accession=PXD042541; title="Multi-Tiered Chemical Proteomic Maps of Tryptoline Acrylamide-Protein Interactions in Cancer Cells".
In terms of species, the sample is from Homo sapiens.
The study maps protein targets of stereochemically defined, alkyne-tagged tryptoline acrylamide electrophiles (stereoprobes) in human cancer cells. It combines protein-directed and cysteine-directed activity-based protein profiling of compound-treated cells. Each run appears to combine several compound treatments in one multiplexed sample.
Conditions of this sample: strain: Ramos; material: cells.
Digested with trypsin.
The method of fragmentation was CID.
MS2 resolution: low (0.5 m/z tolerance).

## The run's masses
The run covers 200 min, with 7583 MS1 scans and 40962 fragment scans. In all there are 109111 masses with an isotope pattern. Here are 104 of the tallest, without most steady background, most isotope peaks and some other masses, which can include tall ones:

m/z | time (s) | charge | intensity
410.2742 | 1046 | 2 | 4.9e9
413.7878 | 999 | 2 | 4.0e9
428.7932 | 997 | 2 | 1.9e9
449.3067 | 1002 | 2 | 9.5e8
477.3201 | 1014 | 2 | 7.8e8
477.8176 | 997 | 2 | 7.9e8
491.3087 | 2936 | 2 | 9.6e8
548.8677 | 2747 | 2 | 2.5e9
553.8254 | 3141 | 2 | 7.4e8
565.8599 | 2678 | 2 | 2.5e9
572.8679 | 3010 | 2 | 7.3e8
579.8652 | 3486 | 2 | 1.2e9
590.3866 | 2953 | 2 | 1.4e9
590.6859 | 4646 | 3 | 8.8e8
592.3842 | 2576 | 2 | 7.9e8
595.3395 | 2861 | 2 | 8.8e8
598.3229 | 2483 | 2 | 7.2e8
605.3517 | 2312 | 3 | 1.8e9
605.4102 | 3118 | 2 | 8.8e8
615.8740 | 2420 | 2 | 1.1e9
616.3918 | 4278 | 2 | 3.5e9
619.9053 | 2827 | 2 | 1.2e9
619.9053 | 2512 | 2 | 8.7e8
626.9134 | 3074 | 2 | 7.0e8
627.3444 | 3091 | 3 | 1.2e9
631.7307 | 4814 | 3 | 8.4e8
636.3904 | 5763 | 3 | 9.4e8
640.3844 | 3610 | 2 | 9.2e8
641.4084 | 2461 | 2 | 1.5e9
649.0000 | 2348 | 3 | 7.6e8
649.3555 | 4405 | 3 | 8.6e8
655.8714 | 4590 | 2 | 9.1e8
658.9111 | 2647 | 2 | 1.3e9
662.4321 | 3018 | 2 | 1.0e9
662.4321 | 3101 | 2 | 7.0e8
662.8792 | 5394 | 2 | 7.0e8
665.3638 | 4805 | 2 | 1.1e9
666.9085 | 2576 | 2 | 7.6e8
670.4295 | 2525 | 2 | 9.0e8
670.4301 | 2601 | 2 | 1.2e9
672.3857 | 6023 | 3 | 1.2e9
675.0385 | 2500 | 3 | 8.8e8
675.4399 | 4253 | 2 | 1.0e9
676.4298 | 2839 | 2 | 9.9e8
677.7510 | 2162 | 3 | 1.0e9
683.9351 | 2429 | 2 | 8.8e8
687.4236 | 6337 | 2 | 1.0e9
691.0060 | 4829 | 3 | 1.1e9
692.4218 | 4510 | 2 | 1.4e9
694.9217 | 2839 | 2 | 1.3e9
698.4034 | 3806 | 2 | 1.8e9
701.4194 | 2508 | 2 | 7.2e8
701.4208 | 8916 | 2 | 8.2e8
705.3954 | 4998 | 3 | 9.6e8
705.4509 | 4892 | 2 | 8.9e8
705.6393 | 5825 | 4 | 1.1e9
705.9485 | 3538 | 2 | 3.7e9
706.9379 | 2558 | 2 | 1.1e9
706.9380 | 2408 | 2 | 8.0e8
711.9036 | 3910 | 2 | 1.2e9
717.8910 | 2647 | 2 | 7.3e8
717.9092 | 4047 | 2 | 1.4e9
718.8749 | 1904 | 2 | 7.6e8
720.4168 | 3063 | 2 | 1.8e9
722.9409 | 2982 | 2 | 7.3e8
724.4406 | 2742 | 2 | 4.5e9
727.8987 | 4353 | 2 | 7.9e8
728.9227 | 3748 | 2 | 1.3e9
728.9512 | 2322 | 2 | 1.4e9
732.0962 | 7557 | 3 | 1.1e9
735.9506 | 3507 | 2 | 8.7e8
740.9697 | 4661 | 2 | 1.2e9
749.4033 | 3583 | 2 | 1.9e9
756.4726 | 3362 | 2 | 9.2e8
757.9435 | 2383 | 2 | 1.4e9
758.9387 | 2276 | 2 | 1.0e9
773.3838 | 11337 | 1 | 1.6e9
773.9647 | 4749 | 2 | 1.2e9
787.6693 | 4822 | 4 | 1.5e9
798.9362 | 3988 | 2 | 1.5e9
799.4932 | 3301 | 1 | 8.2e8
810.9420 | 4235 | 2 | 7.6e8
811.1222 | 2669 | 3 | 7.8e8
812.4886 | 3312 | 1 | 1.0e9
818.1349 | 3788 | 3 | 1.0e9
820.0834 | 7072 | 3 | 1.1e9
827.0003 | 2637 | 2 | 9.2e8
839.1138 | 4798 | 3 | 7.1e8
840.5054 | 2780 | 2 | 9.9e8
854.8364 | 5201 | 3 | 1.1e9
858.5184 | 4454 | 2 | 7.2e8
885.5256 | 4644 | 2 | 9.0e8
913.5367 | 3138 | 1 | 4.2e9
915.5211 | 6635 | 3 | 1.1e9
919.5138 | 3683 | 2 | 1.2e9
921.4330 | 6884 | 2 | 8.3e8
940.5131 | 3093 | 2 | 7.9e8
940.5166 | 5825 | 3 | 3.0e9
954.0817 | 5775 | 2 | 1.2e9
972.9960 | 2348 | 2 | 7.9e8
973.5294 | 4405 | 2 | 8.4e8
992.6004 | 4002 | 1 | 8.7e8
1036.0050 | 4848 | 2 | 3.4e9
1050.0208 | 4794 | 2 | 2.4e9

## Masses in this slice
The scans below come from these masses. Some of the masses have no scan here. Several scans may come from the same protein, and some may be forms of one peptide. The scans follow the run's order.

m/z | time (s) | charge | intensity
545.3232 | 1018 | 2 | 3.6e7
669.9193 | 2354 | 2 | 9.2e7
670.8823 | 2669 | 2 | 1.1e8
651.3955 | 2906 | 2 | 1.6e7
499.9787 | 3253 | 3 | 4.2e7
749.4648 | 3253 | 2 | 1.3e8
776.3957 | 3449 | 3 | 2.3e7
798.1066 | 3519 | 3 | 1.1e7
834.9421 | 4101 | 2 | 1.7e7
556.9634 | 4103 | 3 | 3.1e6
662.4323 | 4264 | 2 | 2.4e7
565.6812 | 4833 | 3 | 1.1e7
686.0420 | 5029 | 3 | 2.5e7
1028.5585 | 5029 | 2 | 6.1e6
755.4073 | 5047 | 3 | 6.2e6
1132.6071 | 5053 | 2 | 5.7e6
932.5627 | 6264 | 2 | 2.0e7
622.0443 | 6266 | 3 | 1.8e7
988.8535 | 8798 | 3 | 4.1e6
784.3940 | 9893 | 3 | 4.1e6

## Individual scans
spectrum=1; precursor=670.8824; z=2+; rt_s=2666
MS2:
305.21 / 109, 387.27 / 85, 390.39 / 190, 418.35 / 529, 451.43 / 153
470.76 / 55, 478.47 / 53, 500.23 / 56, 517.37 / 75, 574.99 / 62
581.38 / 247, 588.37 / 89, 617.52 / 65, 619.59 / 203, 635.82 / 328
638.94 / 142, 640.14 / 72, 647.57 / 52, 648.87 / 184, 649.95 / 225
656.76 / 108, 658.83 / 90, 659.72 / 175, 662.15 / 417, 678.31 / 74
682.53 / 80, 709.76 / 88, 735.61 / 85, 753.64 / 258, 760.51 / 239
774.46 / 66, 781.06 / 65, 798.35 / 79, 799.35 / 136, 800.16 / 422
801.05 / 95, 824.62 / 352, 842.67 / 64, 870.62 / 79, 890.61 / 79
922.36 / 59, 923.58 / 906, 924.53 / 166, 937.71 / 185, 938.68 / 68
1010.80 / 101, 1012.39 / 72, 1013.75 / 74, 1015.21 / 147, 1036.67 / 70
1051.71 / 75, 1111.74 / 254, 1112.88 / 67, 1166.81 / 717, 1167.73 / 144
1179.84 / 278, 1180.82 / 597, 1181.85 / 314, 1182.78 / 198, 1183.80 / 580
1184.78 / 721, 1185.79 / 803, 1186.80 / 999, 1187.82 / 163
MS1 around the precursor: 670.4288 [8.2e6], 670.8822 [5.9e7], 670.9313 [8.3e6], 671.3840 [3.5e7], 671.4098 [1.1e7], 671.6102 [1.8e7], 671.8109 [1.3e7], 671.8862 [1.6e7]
Possible sequences:
#1 [+304.2071]-IYTAALNDR: secure
From: E3 ubiquitin-protein ligase MYCBP2 (MYCBP2, O75592)
Ion assignments:
- y3-NH3, 387.27
- a1, 390.39
- b1, 418.35
- y4, 517.37
- b2, 581.38
- y5, 588.37
- precursor-H2O++, 662.15
- b3, 682.53
- b4-H2O, 735.61
- b4, 753.64
- y7, 760.51
- b5, 824.62
- y8, 923.58
- y8 13C, 924.53
- b6, 937.71
- b6 13C, 938.68
- b7, 1051.71
- b8, 1166.81
- b8 13C, 1167.73

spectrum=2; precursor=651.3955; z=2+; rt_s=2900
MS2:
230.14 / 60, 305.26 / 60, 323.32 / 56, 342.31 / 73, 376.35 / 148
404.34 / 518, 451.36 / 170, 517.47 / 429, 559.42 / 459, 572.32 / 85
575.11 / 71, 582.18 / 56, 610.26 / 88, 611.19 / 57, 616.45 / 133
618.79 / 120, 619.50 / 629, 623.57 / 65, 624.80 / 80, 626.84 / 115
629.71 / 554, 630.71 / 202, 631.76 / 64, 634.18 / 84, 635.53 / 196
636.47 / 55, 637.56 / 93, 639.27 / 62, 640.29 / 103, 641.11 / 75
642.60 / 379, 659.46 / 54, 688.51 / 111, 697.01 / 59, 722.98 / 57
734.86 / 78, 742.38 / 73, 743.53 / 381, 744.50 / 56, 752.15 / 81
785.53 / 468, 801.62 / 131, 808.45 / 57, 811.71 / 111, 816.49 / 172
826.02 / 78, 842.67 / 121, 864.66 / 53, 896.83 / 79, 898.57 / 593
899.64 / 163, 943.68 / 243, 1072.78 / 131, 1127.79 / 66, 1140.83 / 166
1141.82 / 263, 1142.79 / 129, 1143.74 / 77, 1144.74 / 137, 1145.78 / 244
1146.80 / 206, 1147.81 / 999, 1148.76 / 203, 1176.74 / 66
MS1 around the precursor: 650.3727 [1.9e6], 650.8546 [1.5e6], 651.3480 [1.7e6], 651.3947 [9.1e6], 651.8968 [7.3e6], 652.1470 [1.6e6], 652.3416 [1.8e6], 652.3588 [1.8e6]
Possible sequences:
#1 [+304.2071]-VLPEVTPSR: secure
From: E3 ubiquitin-protein ligase MYCBP2 (MYCBP2, O75592)
Ion assignments:
- y3-NH3, 342.31
- a1, 376.35
- b1, 404.34
- b2, 517.47
- y5, 559.42
- precursor-H2O++, 642.60
- y6, 688.51
- b4, 743.53
- b4 13C, 744.50
- y7, 785.53
- b5, 842.67
- y8, 898.57
- y8 13C, 899.64
- b6, 943.68
- b8, 1127.79

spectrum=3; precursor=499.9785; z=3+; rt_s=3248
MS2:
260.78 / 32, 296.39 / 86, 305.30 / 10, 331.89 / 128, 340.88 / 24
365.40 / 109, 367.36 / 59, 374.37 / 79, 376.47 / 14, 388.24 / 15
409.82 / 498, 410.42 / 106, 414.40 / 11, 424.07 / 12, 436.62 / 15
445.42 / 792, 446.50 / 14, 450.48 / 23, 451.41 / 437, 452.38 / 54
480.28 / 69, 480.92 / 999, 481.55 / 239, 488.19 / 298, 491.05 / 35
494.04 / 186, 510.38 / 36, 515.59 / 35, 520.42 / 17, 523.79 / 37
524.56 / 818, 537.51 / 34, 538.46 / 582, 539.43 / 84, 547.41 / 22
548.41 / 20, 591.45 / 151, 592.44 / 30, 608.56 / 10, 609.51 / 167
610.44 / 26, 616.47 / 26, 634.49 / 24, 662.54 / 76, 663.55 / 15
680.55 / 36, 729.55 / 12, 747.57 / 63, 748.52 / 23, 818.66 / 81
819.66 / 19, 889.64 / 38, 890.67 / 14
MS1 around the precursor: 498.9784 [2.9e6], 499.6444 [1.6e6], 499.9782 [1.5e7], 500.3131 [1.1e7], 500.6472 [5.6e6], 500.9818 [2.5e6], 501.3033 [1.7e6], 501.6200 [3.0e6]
Possible sequences:
#1 [+304.2071]-EISLAAASK[+304.2071]: secure
From: E3 ubiquitin-protein ligase MYCBP2 (MYCBP2, O75592)
Ion assignments:
- y4-H2O++, 331.89
- y4++, 340.88
- b4-H2O++, 365.40
- y5-H2O++, 367.36
- b4++, 374.37
- b5++, 409.82
- b6++, 445.42
- y1, 451.41
- y1 13C, 452.38
- b7++, 480.92
- precursor-H2O+++, 494.04
- b8++, 524.56
- y2, 538.46
- y2 13C, 539.43
- b2, 547.41
- y3-H2O, 591.45
- y3, 609.51
- y3 13C, 610.44
- b3-H2O, 616.47
- b3, 634.49
- y4-H2O, 662.54
- y4-H2O 13C, 663.55
- y4, 680.55
- b4, 747.57
- b4 13C, 748.52
- b5, 818.66
- b5 13C, 819.66
- b6, 889.64
- b6 13C, 890.67

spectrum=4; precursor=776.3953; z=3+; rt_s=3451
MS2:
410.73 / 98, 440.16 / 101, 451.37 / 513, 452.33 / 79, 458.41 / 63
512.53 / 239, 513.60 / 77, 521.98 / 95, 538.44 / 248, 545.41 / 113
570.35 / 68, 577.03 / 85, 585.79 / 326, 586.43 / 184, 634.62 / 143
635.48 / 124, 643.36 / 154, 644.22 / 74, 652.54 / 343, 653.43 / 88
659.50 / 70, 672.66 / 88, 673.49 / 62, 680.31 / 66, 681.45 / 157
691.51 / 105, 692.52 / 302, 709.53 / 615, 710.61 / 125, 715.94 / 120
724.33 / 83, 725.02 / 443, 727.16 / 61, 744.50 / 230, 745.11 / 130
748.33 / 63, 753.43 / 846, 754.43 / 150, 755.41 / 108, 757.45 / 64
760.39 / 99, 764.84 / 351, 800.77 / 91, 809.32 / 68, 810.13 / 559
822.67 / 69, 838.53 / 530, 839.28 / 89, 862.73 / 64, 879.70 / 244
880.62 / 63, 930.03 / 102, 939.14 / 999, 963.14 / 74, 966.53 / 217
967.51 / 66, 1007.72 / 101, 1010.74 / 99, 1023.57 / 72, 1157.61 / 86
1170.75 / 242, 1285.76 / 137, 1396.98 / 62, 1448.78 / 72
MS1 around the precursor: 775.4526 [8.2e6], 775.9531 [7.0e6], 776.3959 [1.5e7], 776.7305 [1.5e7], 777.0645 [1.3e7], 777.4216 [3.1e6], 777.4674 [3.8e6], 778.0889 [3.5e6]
Possible sequences:
#1 [+304.2071]-GASC[+57.0215]SAQGFDYGLGNSK[+304.2071]: secure
From: E3 ubiquitin-protein ligase MYCBP2 (MYCBP2, O75592)
Ion assignments:
- y1, 451.37
- y1 13C, 452.33
- b8++, 512.53
- y7++, 521.98
- y2, 538.44
- y8-H2O++, 570.35
- b9-H2O++, 577.03
- b9++, 585.79
- b10-H2O++ or y3-H2O, 634.62
- b10++, 643.36
- y3, 652.54
- y3 13C, 653.43
- y10-H2O++, 672.66
- b4, 680.31
- y10++, 681.45
- y4-H2O, 691.51
- y4-NH3, 692.52
- y4, 709.53
- y4 13C, 710.61
- b11-H2O++, 715.94
- b11++, 725.02
- b12-H2O++, 744.50
- b12++, 753.43
- b13++, 810.13
- y5, 822.67
- b6 or b14++, 838.53
- y6-NH3, 862.73
- y6, 879.70
- y6 13C, 880.62
- b16-H2O++, 930.03
- b16++, 939.14
- b7, 966.53
- b7 13C, 967.51
- b8, 1023.57
- y8, 1157.61
- b9, 1170.75
- b10, 1285.76
- b11, 1448.78

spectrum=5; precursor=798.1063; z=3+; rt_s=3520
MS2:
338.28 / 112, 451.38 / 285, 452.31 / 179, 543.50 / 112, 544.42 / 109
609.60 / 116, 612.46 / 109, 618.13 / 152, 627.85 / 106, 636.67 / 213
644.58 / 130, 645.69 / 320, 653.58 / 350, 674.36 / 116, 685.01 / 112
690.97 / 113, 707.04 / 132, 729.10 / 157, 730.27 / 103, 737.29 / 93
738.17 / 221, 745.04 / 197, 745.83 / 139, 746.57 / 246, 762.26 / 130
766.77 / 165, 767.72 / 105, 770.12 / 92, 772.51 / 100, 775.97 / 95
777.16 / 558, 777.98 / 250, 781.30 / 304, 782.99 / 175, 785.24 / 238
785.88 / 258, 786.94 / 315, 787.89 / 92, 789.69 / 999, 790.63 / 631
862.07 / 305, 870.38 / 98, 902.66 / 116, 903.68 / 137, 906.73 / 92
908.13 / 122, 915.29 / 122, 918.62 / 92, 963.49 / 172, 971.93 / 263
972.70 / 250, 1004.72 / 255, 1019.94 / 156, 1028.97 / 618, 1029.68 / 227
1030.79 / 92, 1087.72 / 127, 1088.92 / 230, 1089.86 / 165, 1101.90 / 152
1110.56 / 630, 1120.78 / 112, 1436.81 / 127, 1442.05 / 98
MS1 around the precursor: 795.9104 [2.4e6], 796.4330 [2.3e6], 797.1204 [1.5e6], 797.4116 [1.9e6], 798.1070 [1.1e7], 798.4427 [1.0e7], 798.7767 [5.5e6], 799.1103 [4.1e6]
Possible sequences:
#1 K[+304.2071]SNNGTDVNAGQIPQLLYR: probable
From: E3 ubiquitin-protein ligase MYCBP2 (MYCBP2, O75592)
Ion assignments:
- y2, 338.28
- y3, 451.38
- b9++, 618.13
- b10-H2O++, 644.58
- b10++, 653.58
- y5-H2O, 674.36
- y6-NH3, 772.51
- y6, 789.69
- y6 13C, 790.63
- y7, 902.66
- b15++, 915.29
- y9, 1087.72
- b8, 1120.78

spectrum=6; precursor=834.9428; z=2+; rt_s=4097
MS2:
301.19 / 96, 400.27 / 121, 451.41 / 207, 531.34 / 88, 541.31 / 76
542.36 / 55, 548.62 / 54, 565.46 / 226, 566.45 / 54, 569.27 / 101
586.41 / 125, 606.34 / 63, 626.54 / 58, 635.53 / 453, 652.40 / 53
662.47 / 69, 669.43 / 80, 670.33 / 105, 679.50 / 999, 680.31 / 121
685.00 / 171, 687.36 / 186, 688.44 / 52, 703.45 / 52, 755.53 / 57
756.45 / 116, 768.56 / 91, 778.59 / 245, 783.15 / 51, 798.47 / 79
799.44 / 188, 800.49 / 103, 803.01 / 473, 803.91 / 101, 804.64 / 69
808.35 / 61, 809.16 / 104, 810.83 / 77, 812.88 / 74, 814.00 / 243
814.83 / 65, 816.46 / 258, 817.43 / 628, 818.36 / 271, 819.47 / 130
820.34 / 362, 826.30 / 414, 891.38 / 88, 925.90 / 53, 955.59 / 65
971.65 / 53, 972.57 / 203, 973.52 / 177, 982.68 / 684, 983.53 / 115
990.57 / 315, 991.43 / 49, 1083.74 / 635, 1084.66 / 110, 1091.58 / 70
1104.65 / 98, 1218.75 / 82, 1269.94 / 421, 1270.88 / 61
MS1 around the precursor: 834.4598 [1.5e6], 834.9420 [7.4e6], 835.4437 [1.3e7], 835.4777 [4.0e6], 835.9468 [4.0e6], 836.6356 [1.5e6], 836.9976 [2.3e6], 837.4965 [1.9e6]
Possible sequences:
#1 NGEVWTFGVNNK[+304.2071]: secure
From: E3 ubiquitin-protein ligase MYCBP2 (MYCBP2, O75592)
Ion assignments:
- b3, 301.19
- b4, 400.27
- y1, 451.41
- y2, 565.46
- y2 13C, 566.45
- b5-NH3, 569.27
- b5, 586.41
- y8-H2O++, 626.54
- y8++, 635.53
- y3-NH3, 662.47
- b6-H2O, 669.43
- b6-NH3, 670.33
- y3, 679.50
- y3 13C, 680.31
- y9++, 685.00
- b6, 687.36
- b6 13C, 688.44
- y4, 778.59
- b7-H2O, 816.46
- b7-NH3 or y5-H2O, 817.43
- precursor-H2O++, 826.30
- b8, 891.38
- b9-H2O, 972.57
- y6, 982.68
- y6 13C, 983.53
- b9, 990.57
- b9 13C, 991.43
- y7, 1083.74
- y7 13C, 1084.66
- b10, 1104.65
- b11, 1218.75
- y8, 1269.94
- y8 13C, 1270.88

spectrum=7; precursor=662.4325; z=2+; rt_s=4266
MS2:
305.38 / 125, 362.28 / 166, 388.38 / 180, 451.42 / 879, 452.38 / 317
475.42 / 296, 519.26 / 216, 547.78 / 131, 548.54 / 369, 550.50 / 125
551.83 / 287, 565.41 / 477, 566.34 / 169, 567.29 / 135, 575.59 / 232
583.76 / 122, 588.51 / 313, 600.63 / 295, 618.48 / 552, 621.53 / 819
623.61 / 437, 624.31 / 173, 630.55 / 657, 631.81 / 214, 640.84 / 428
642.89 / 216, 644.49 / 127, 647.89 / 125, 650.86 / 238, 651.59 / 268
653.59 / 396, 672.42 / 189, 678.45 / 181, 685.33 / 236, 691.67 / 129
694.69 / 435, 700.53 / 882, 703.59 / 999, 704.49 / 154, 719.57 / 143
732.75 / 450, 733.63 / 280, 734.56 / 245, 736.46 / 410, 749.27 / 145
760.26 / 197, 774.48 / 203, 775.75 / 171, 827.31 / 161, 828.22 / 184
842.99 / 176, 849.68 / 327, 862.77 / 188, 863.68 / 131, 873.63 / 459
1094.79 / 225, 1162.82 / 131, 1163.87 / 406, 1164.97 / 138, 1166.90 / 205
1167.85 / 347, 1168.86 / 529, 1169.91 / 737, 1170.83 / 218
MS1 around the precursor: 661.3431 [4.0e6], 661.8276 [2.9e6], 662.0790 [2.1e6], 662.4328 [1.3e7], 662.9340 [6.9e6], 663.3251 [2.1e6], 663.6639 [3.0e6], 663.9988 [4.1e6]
Possible sequences:
#1 [+304.2071]-GILDAVK[+304.2071]: secure
From: E3 ubiquitin-protein ligase MYCBP2 (MYCBP2, O75592)
Ion assignments:
- b1, 362.28
- y1, 451.42
- y1 13C, 452.38
- b2, 475.42
- y2, 550.50
- b3, 588.51
- y3, 621.53
- precursor-H2O++, 653.59
- b4, 703.59
- b4 13C, 704.49
- y4, 736.46
- b5, 774.48
- y5, 849.68
- b6, 873.63

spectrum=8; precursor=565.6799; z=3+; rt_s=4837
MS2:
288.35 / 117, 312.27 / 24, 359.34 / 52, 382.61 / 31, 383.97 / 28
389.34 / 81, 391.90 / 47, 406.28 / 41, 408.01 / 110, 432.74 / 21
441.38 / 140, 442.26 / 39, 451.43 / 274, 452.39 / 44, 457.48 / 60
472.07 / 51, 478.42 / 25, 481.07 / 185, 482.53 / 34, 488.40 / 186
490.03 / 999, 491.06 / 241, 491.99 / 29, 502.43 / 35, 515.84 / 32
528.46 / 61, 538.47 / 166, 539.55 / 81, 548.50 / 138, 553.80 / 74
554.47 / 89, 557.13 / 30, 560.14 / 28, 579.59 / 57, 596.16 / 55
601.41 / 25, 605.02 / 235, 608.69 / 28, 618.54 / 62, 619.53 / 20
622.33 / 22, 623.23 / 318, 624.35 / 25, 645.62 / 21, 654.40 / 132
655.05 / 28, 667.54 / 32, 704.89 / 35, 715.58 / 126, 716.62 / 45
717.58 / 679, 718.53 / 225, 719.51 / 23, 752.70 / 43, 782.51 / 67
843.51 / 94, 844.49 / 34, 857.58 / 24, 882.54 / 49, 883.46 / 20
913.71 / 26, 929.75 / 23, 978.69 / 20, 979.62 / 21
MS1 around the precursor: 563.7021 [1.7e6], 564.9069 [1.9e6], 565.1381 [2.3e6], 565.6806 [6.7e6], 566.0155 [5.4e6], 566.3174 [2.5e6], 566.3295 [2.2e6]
Possible sequences:
#1 [+304.2071]-SLLVPVDESK[+304.2071]: secure
From: E3 ubiquitin-protein ligase MYCBP2 (MYCBP2, O75592)
Ion assignments:
- b5++, 408.01
- y5++, 441.38
- y1, 451.43
- y1 13C, 452.39
- y6-H2O++, 481.07
- b2-NH3, 488.40
- y6++, 490.03
- y2, 538.47
- b3, 618.54
- b3 13C, 619.53
- b9++, 623.23
- y3, 667.54
- b4, 717.58
- b4 13C, 718.53
- y4, 782.51
- b6, 913.71
- y6, 978.69

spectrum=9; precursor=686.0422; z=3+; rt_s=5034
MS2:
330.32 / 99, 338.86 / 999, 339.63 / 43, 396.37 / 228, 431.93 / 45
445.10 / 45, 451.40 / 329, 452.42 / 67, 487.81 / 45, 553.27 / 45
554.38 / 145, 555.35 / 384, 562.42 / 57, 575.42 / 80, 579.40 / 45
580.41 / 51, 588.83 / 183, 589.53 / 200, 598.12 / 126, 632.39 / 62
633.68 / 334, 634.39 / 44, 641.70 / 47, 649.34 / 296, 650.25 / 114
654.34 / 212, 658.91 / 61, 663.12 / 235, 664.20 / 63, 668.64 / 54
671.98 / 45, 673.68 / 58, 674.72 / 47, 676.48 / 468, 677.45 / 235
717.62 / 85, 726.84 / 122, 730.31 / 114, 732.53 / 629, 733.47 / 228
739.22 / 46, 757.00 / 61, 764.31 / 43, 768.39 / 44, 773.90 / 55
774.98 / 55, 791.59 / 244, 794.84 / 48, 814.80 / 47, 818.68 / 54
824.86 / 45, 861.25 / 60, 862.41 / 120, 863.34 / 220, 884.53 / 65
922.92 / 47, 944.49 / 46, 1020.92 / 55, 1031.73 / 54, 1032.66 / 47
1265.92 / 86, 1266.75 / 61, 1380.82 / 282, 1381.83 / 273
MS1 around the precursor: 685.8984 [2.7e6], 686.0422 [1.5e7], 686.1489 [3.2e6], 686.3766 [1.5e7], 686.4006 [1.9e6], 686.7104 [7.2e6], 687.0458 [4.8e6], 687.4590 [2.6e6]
Possible sequences:
#1 [+304.2071]-WLQPDSYADPQK[+304.2071]: secure
From: E3 ubiquitin-protein ligase MYCBP2 (MYCBP2, O75592)
Ion assignments:
- y3++, 338.86
- y4++, 396.37
- y5++, 431.93
- y1, 451.40
- y1 13C, 452.42
- y2-NH3, 562.42
- y2, 579.40
- b7-H2O++, 588.83
- b7++, 598.12
- b8++, 633.68
- y9++, 663.12
- y3, 676.48
- y3 13C, 677.45
- y10++, 726.84
- b3, 732.53
- b3 13C, 733.47
- y4, 791.59
- b5, 944.49
- b6, 1031.73
- b9, 1380.82
- b9 13C, 1381.83

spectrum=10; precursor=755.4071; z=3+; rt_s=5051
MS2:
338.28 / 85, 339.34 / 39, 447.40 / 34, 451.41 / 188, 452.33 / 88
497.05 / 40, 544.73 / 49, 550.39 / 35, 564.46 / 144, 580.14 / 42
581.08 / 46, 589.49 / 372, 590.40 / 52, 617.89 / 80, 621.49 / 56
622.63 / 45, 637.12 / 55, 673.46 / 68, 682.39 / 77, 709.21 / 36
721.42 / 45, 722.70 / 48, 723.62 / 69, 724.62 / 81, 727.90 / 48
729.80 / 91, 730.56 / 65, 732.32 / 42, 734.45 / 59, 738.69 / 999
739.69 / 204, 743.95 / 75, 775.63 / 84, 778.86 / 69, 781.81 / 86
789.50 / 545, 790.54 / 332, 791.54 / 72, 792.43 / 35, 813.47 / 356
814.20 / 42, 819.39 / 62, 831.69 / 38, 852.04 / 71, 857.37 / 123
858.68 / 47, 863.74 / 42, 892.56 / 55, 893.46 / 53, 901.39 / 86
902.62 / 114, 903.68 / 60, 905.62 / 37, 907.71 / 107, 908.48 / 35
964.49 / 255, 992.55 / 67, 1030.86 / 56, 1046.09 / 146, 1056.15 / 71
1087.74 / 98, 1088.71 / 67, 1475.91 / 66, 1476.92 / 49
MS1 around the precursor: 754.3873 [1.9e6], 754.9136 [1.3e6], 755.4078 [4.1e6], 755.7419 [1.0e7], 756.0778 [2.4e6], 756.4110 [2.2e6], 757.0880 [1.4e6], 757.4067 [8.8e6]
Against scan 5, this peptide measures about 128.10 Da lighter. Shared peaks include that scan's y2, y3, y6, y7 and y9. Moved by the same mass, divided by the ion's charge: that scan's b8 to 992.55 (b7 here), b10++ to 589.49 (b9++ here).
Possible sequences:
#1 [+304.2071]-SNNGTDVNAGQIPQLLYR: secure
From: E3 ubiquitin-protein ligase MYCBP2 (MYCBP2, O75592)
Ion assignments:
- y2, 338.28
- y3, 451.41
- y4, 564.46
- b9++, 589.49
- b10++, 617.89
- y11++, 637.12
- b12++, 738.69
- y13++, 743.95
- y6, 789.50
- y6 13C, 790.54
- y7, 902.62
- y7 13C, 903.68
- b15++, 907.71
- b16++ or a7, 964.49
- b7, 992.55
- y9, 1087.74
- b12, 1475.91
- b12 13C, 1476.92

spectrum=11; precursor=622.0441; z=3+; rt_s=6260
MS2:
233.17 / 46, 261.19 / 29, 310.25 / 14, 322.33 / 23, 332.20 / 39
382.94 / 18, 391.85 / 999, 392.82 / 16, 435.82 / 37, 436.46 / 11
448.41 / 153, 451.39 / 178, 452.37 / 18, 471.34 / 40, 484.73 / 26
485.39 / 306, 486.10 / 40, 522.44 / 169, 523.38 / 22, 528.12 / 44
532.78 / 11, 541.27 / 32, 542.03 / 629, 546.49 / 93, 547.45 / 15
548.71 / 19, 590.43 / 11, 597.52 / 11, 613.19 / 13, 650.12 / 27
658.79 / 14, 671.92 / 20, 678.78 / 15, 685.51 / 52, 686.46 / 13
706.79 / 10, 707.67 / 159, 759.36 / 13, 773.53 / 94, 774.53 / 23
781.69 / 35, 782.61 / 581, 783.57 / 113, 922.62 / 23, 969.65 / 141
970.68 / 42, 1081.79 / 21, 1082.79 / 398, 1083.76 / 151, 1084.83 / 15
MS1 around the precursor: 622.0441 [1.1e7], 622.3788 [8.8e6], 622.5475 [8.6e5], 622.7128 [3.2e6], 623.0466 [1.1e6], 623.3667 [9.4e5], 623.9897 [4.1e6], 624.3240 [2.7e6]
Possible sequences:
#1 [+304.2071]-ELPEPVIPYAK[+304.2071]: secure
From: Rho GTPase-activating protein 24 (ARHGAP24, Q8N264)
Ion assignments:
- y4++, 391.85
- b5++, 435.82
- y5++, 448.41
- y1, 451.39
- y1 13C, 452.37
- b6++, 485.39
- y2, 522.44
- y2 13C, 523.38
- b7++, 542.03
- y7++, 546.49
- b9++, 671.92
- y3, 685.51
- y3 13C, 686.46
- b10++, 707.67
- b4, 773.53
- b4 13C, 774.53
- y4, 782.61
- y4 13C, 783.57
- b6, 969.65
- b6 13C, 970.68
- b7, 1082.79
- b7 13C, 1083.76

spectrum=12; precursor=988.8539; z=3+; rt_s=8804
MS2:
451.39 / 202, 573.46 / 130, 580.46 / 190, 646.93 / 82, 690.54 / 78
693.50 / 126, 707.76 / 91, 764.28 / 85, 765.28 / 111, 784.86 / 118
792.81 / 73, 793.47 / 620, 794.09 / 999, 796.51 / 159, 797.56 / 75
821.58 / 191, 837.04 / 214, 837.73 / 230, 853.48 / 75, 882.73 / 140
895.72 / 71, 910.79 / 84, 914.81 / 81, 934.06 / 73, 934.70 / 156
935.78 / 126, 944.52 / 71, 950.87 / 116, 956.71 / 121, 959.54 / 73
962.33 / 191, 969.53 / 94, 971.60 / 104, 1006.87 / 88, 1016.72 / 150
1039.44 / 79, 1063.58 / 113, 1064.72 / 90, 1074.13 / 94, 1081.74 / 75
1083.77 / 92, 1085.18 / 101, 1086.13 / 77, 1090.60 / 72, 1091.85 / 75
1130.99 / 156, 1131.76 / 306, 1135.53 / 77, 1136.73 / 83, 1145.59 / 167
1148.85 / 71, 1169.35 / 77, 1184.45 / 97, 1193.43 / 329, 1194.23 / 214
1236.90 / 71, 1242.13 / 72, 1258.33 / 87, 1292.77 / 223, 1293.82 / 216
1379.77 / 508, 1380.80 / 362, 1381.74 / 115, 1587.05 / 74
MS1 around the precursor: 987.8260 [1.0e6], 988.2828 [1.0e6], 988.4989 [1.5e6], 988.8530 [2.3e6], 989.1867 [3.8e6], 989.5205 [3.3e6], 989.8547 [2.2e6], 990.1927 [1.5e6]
Possible sequences:
#1 [+304.2071]-C[+57.0215]FAIGYEFSPGPDEGVIQLEK[+304.2071]: secure
From: E3 ubiquitin-protein ligase MYCBP2 (MYCBP2, O75592)
Ion assignments:
- y1, 451.39
- b7++, 573.46
- y2, 580.46
- b8++, 646.93
- b9++, 690.54
- y3, 693.50
- y12++, 793.47
- b4, 796.51
- b4 13C, 797.56
- y4, 821.58
- y13++, 837.04
- b5, 853.48
- y14++, 910.79
- y5, 934.70
- y6-NH3 or b6, 1016.72
- b17-H2O++, 1063.58
- y17++, 1085.18
- b18++, 1136.73
- b7, 1145.59
- b19++, 1193.43
- b8, 1292.77
- b8 13C, 1293.82
- b9, 1379.77
- b9 13C, 1380.80

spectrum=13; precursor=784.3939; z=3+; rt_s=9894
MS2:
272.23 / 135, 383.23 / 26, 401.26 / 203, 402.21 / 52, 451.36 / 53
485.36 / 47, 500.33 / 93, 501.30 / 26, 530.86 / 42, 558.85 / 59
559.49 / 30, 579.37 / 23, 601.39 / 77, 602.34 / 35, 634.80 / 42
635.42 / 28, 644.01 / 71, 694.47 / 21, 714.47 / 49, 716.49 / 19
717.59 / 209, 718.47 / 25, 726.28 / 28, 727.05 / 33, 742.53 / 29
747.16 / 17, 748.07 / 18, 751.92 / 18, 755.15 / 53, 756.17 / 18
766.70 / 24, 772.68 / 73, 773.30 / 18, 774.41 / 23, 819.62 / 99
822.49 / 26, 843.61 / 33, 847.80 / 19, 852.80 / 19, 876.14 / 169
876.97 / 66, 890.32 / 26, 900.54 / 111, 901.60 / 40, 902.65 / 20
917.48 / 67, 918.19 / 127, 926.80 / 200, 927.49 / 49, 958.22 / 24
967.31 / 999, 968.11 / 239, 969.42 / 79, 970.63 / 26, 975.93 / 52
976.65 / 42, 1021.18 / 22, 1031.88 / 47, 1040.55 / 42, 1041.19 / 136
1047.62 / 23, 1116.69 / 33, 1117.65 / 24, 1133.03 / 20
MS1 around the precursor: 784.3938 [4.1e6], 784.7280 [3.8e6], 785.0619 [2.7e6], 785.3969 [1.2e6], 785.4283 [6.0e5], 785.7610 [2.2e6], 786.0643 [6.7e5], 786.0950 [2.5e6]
Possible sequences:
#1 [+304.2071]-EMEQFFSTFGELTVEPR: secure
From: Rho GTPase-activating protein 24 (ARHGAP24, Q8N264)
Ion assignments:
- y2, 272.23
- y3-H2O, 383.23
- y3, 401.26
- y3 13C, 402.21
- y4, 500.33
- y4 13C, 501.30
- y5, 601.39
- y5 13C, 602.34
- b3, 694.47
- y6, 714.47
- b9-H2O++, 717.59
- b11++, 819.62
- b4, 822.49
- y7, 843.61
- b12++, 876.14
- y8, 900.54
- y8 13C, 901.60
- b13++, 926.80
- b14-H2O++, 967.31
- b5, 969.42
- b15++, 1040.55
- y9, 1047.62
- b6, 1116.69
- b6 13C, 1117.65

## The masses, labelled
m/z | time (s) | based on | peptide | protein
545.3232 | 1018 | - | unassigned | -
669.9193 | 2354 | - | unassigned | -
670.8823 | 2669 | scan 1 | [+304.2071]-IYTAALNDR | MYCBP2
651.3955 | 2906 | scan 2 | [+304.2071]-VLPEVTPSR | MYCBP2
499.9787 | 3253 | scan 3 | [+304.2071]-EISLAAASK[+304.2071] | MYCBP2
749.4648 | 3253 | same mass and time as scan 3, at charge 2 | [+304.2071]-EISLAAASK[+304.2071] | MYCBP2
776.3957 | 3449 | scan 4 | [+304.2071]-GASC[+57.0215]SAQGFDYGLGNSK[+304.2071] | MYCBP2
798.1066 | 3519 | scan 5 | K[+304.2071]SNNGTDVNAGQIPQLLYR | MYCBP2
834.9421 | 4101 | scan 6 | NGEVWTFGVNNK[+304.2071] | MYCBP2
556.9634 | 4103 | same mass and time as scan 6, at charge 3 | NGEVWTFGVNNK[+304.2071] | MYCBP2
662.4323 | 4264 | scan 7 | [+304.2071]-GILDAVK[+304.2071] | MYCBP2
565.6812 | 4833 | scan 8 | [+304.2071]-SLLVPVDESK[+304.2071] | MYCBP2
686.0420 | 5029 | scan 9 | [+304.2071]-WLQPDSYADPQK[+304.2071] | MYCBP2
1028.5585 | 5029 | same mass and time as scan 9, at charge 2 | [+304.2071]-WLQPDSYADPQK[+304.2071] | MYCBP2
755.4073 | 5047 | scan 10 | [+304.2071]-SNNGTDVNAGQIPQLLYR | MYCBP2
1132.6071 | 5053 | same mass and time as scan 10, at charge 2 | [+304.2071]-SNNGTDVNAGQIPQLLYR | MYCBP2
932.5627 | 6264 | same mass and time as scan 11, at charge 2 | [+304.2071]-ELPEPVIPYAK[+304.2071] | ARHGAP24
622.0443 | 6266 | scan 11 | [+304.2071]-ELPEPVIPYAK[+304.2071] | ARHGAP24
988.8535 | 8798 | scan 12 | [+304.2071]-C[+57.0215]FAIGYEFSPGPDEGVIQLEK[+304.2071] | MYCBP2
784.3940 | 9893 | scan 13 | [+304.2071]-EMEQFFSTFGELTVEPR | ARHGAP24

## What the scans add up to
- Scans 1, 2, 3, 4, 5, 6, 7, 8, 9, 10 and 12: 11 peptides of E3 ubiquitin-protein ligase MYCBP2 (MYCBP2, O75592). These scans cover residues 80-88, 165-173, 699-710, 827-833, 1367-1385, 2140-2160, 2258-2269, 2547-2556, 2697-2713 and 4065-4073 of its 4678 residues.
- Scans 11 and 13: 2 peptides of Rho GTPase-activating protein 24 (ARHGAP24, Q8N264). These scans cover residues 217-227 and 721-737 of its 748 residues.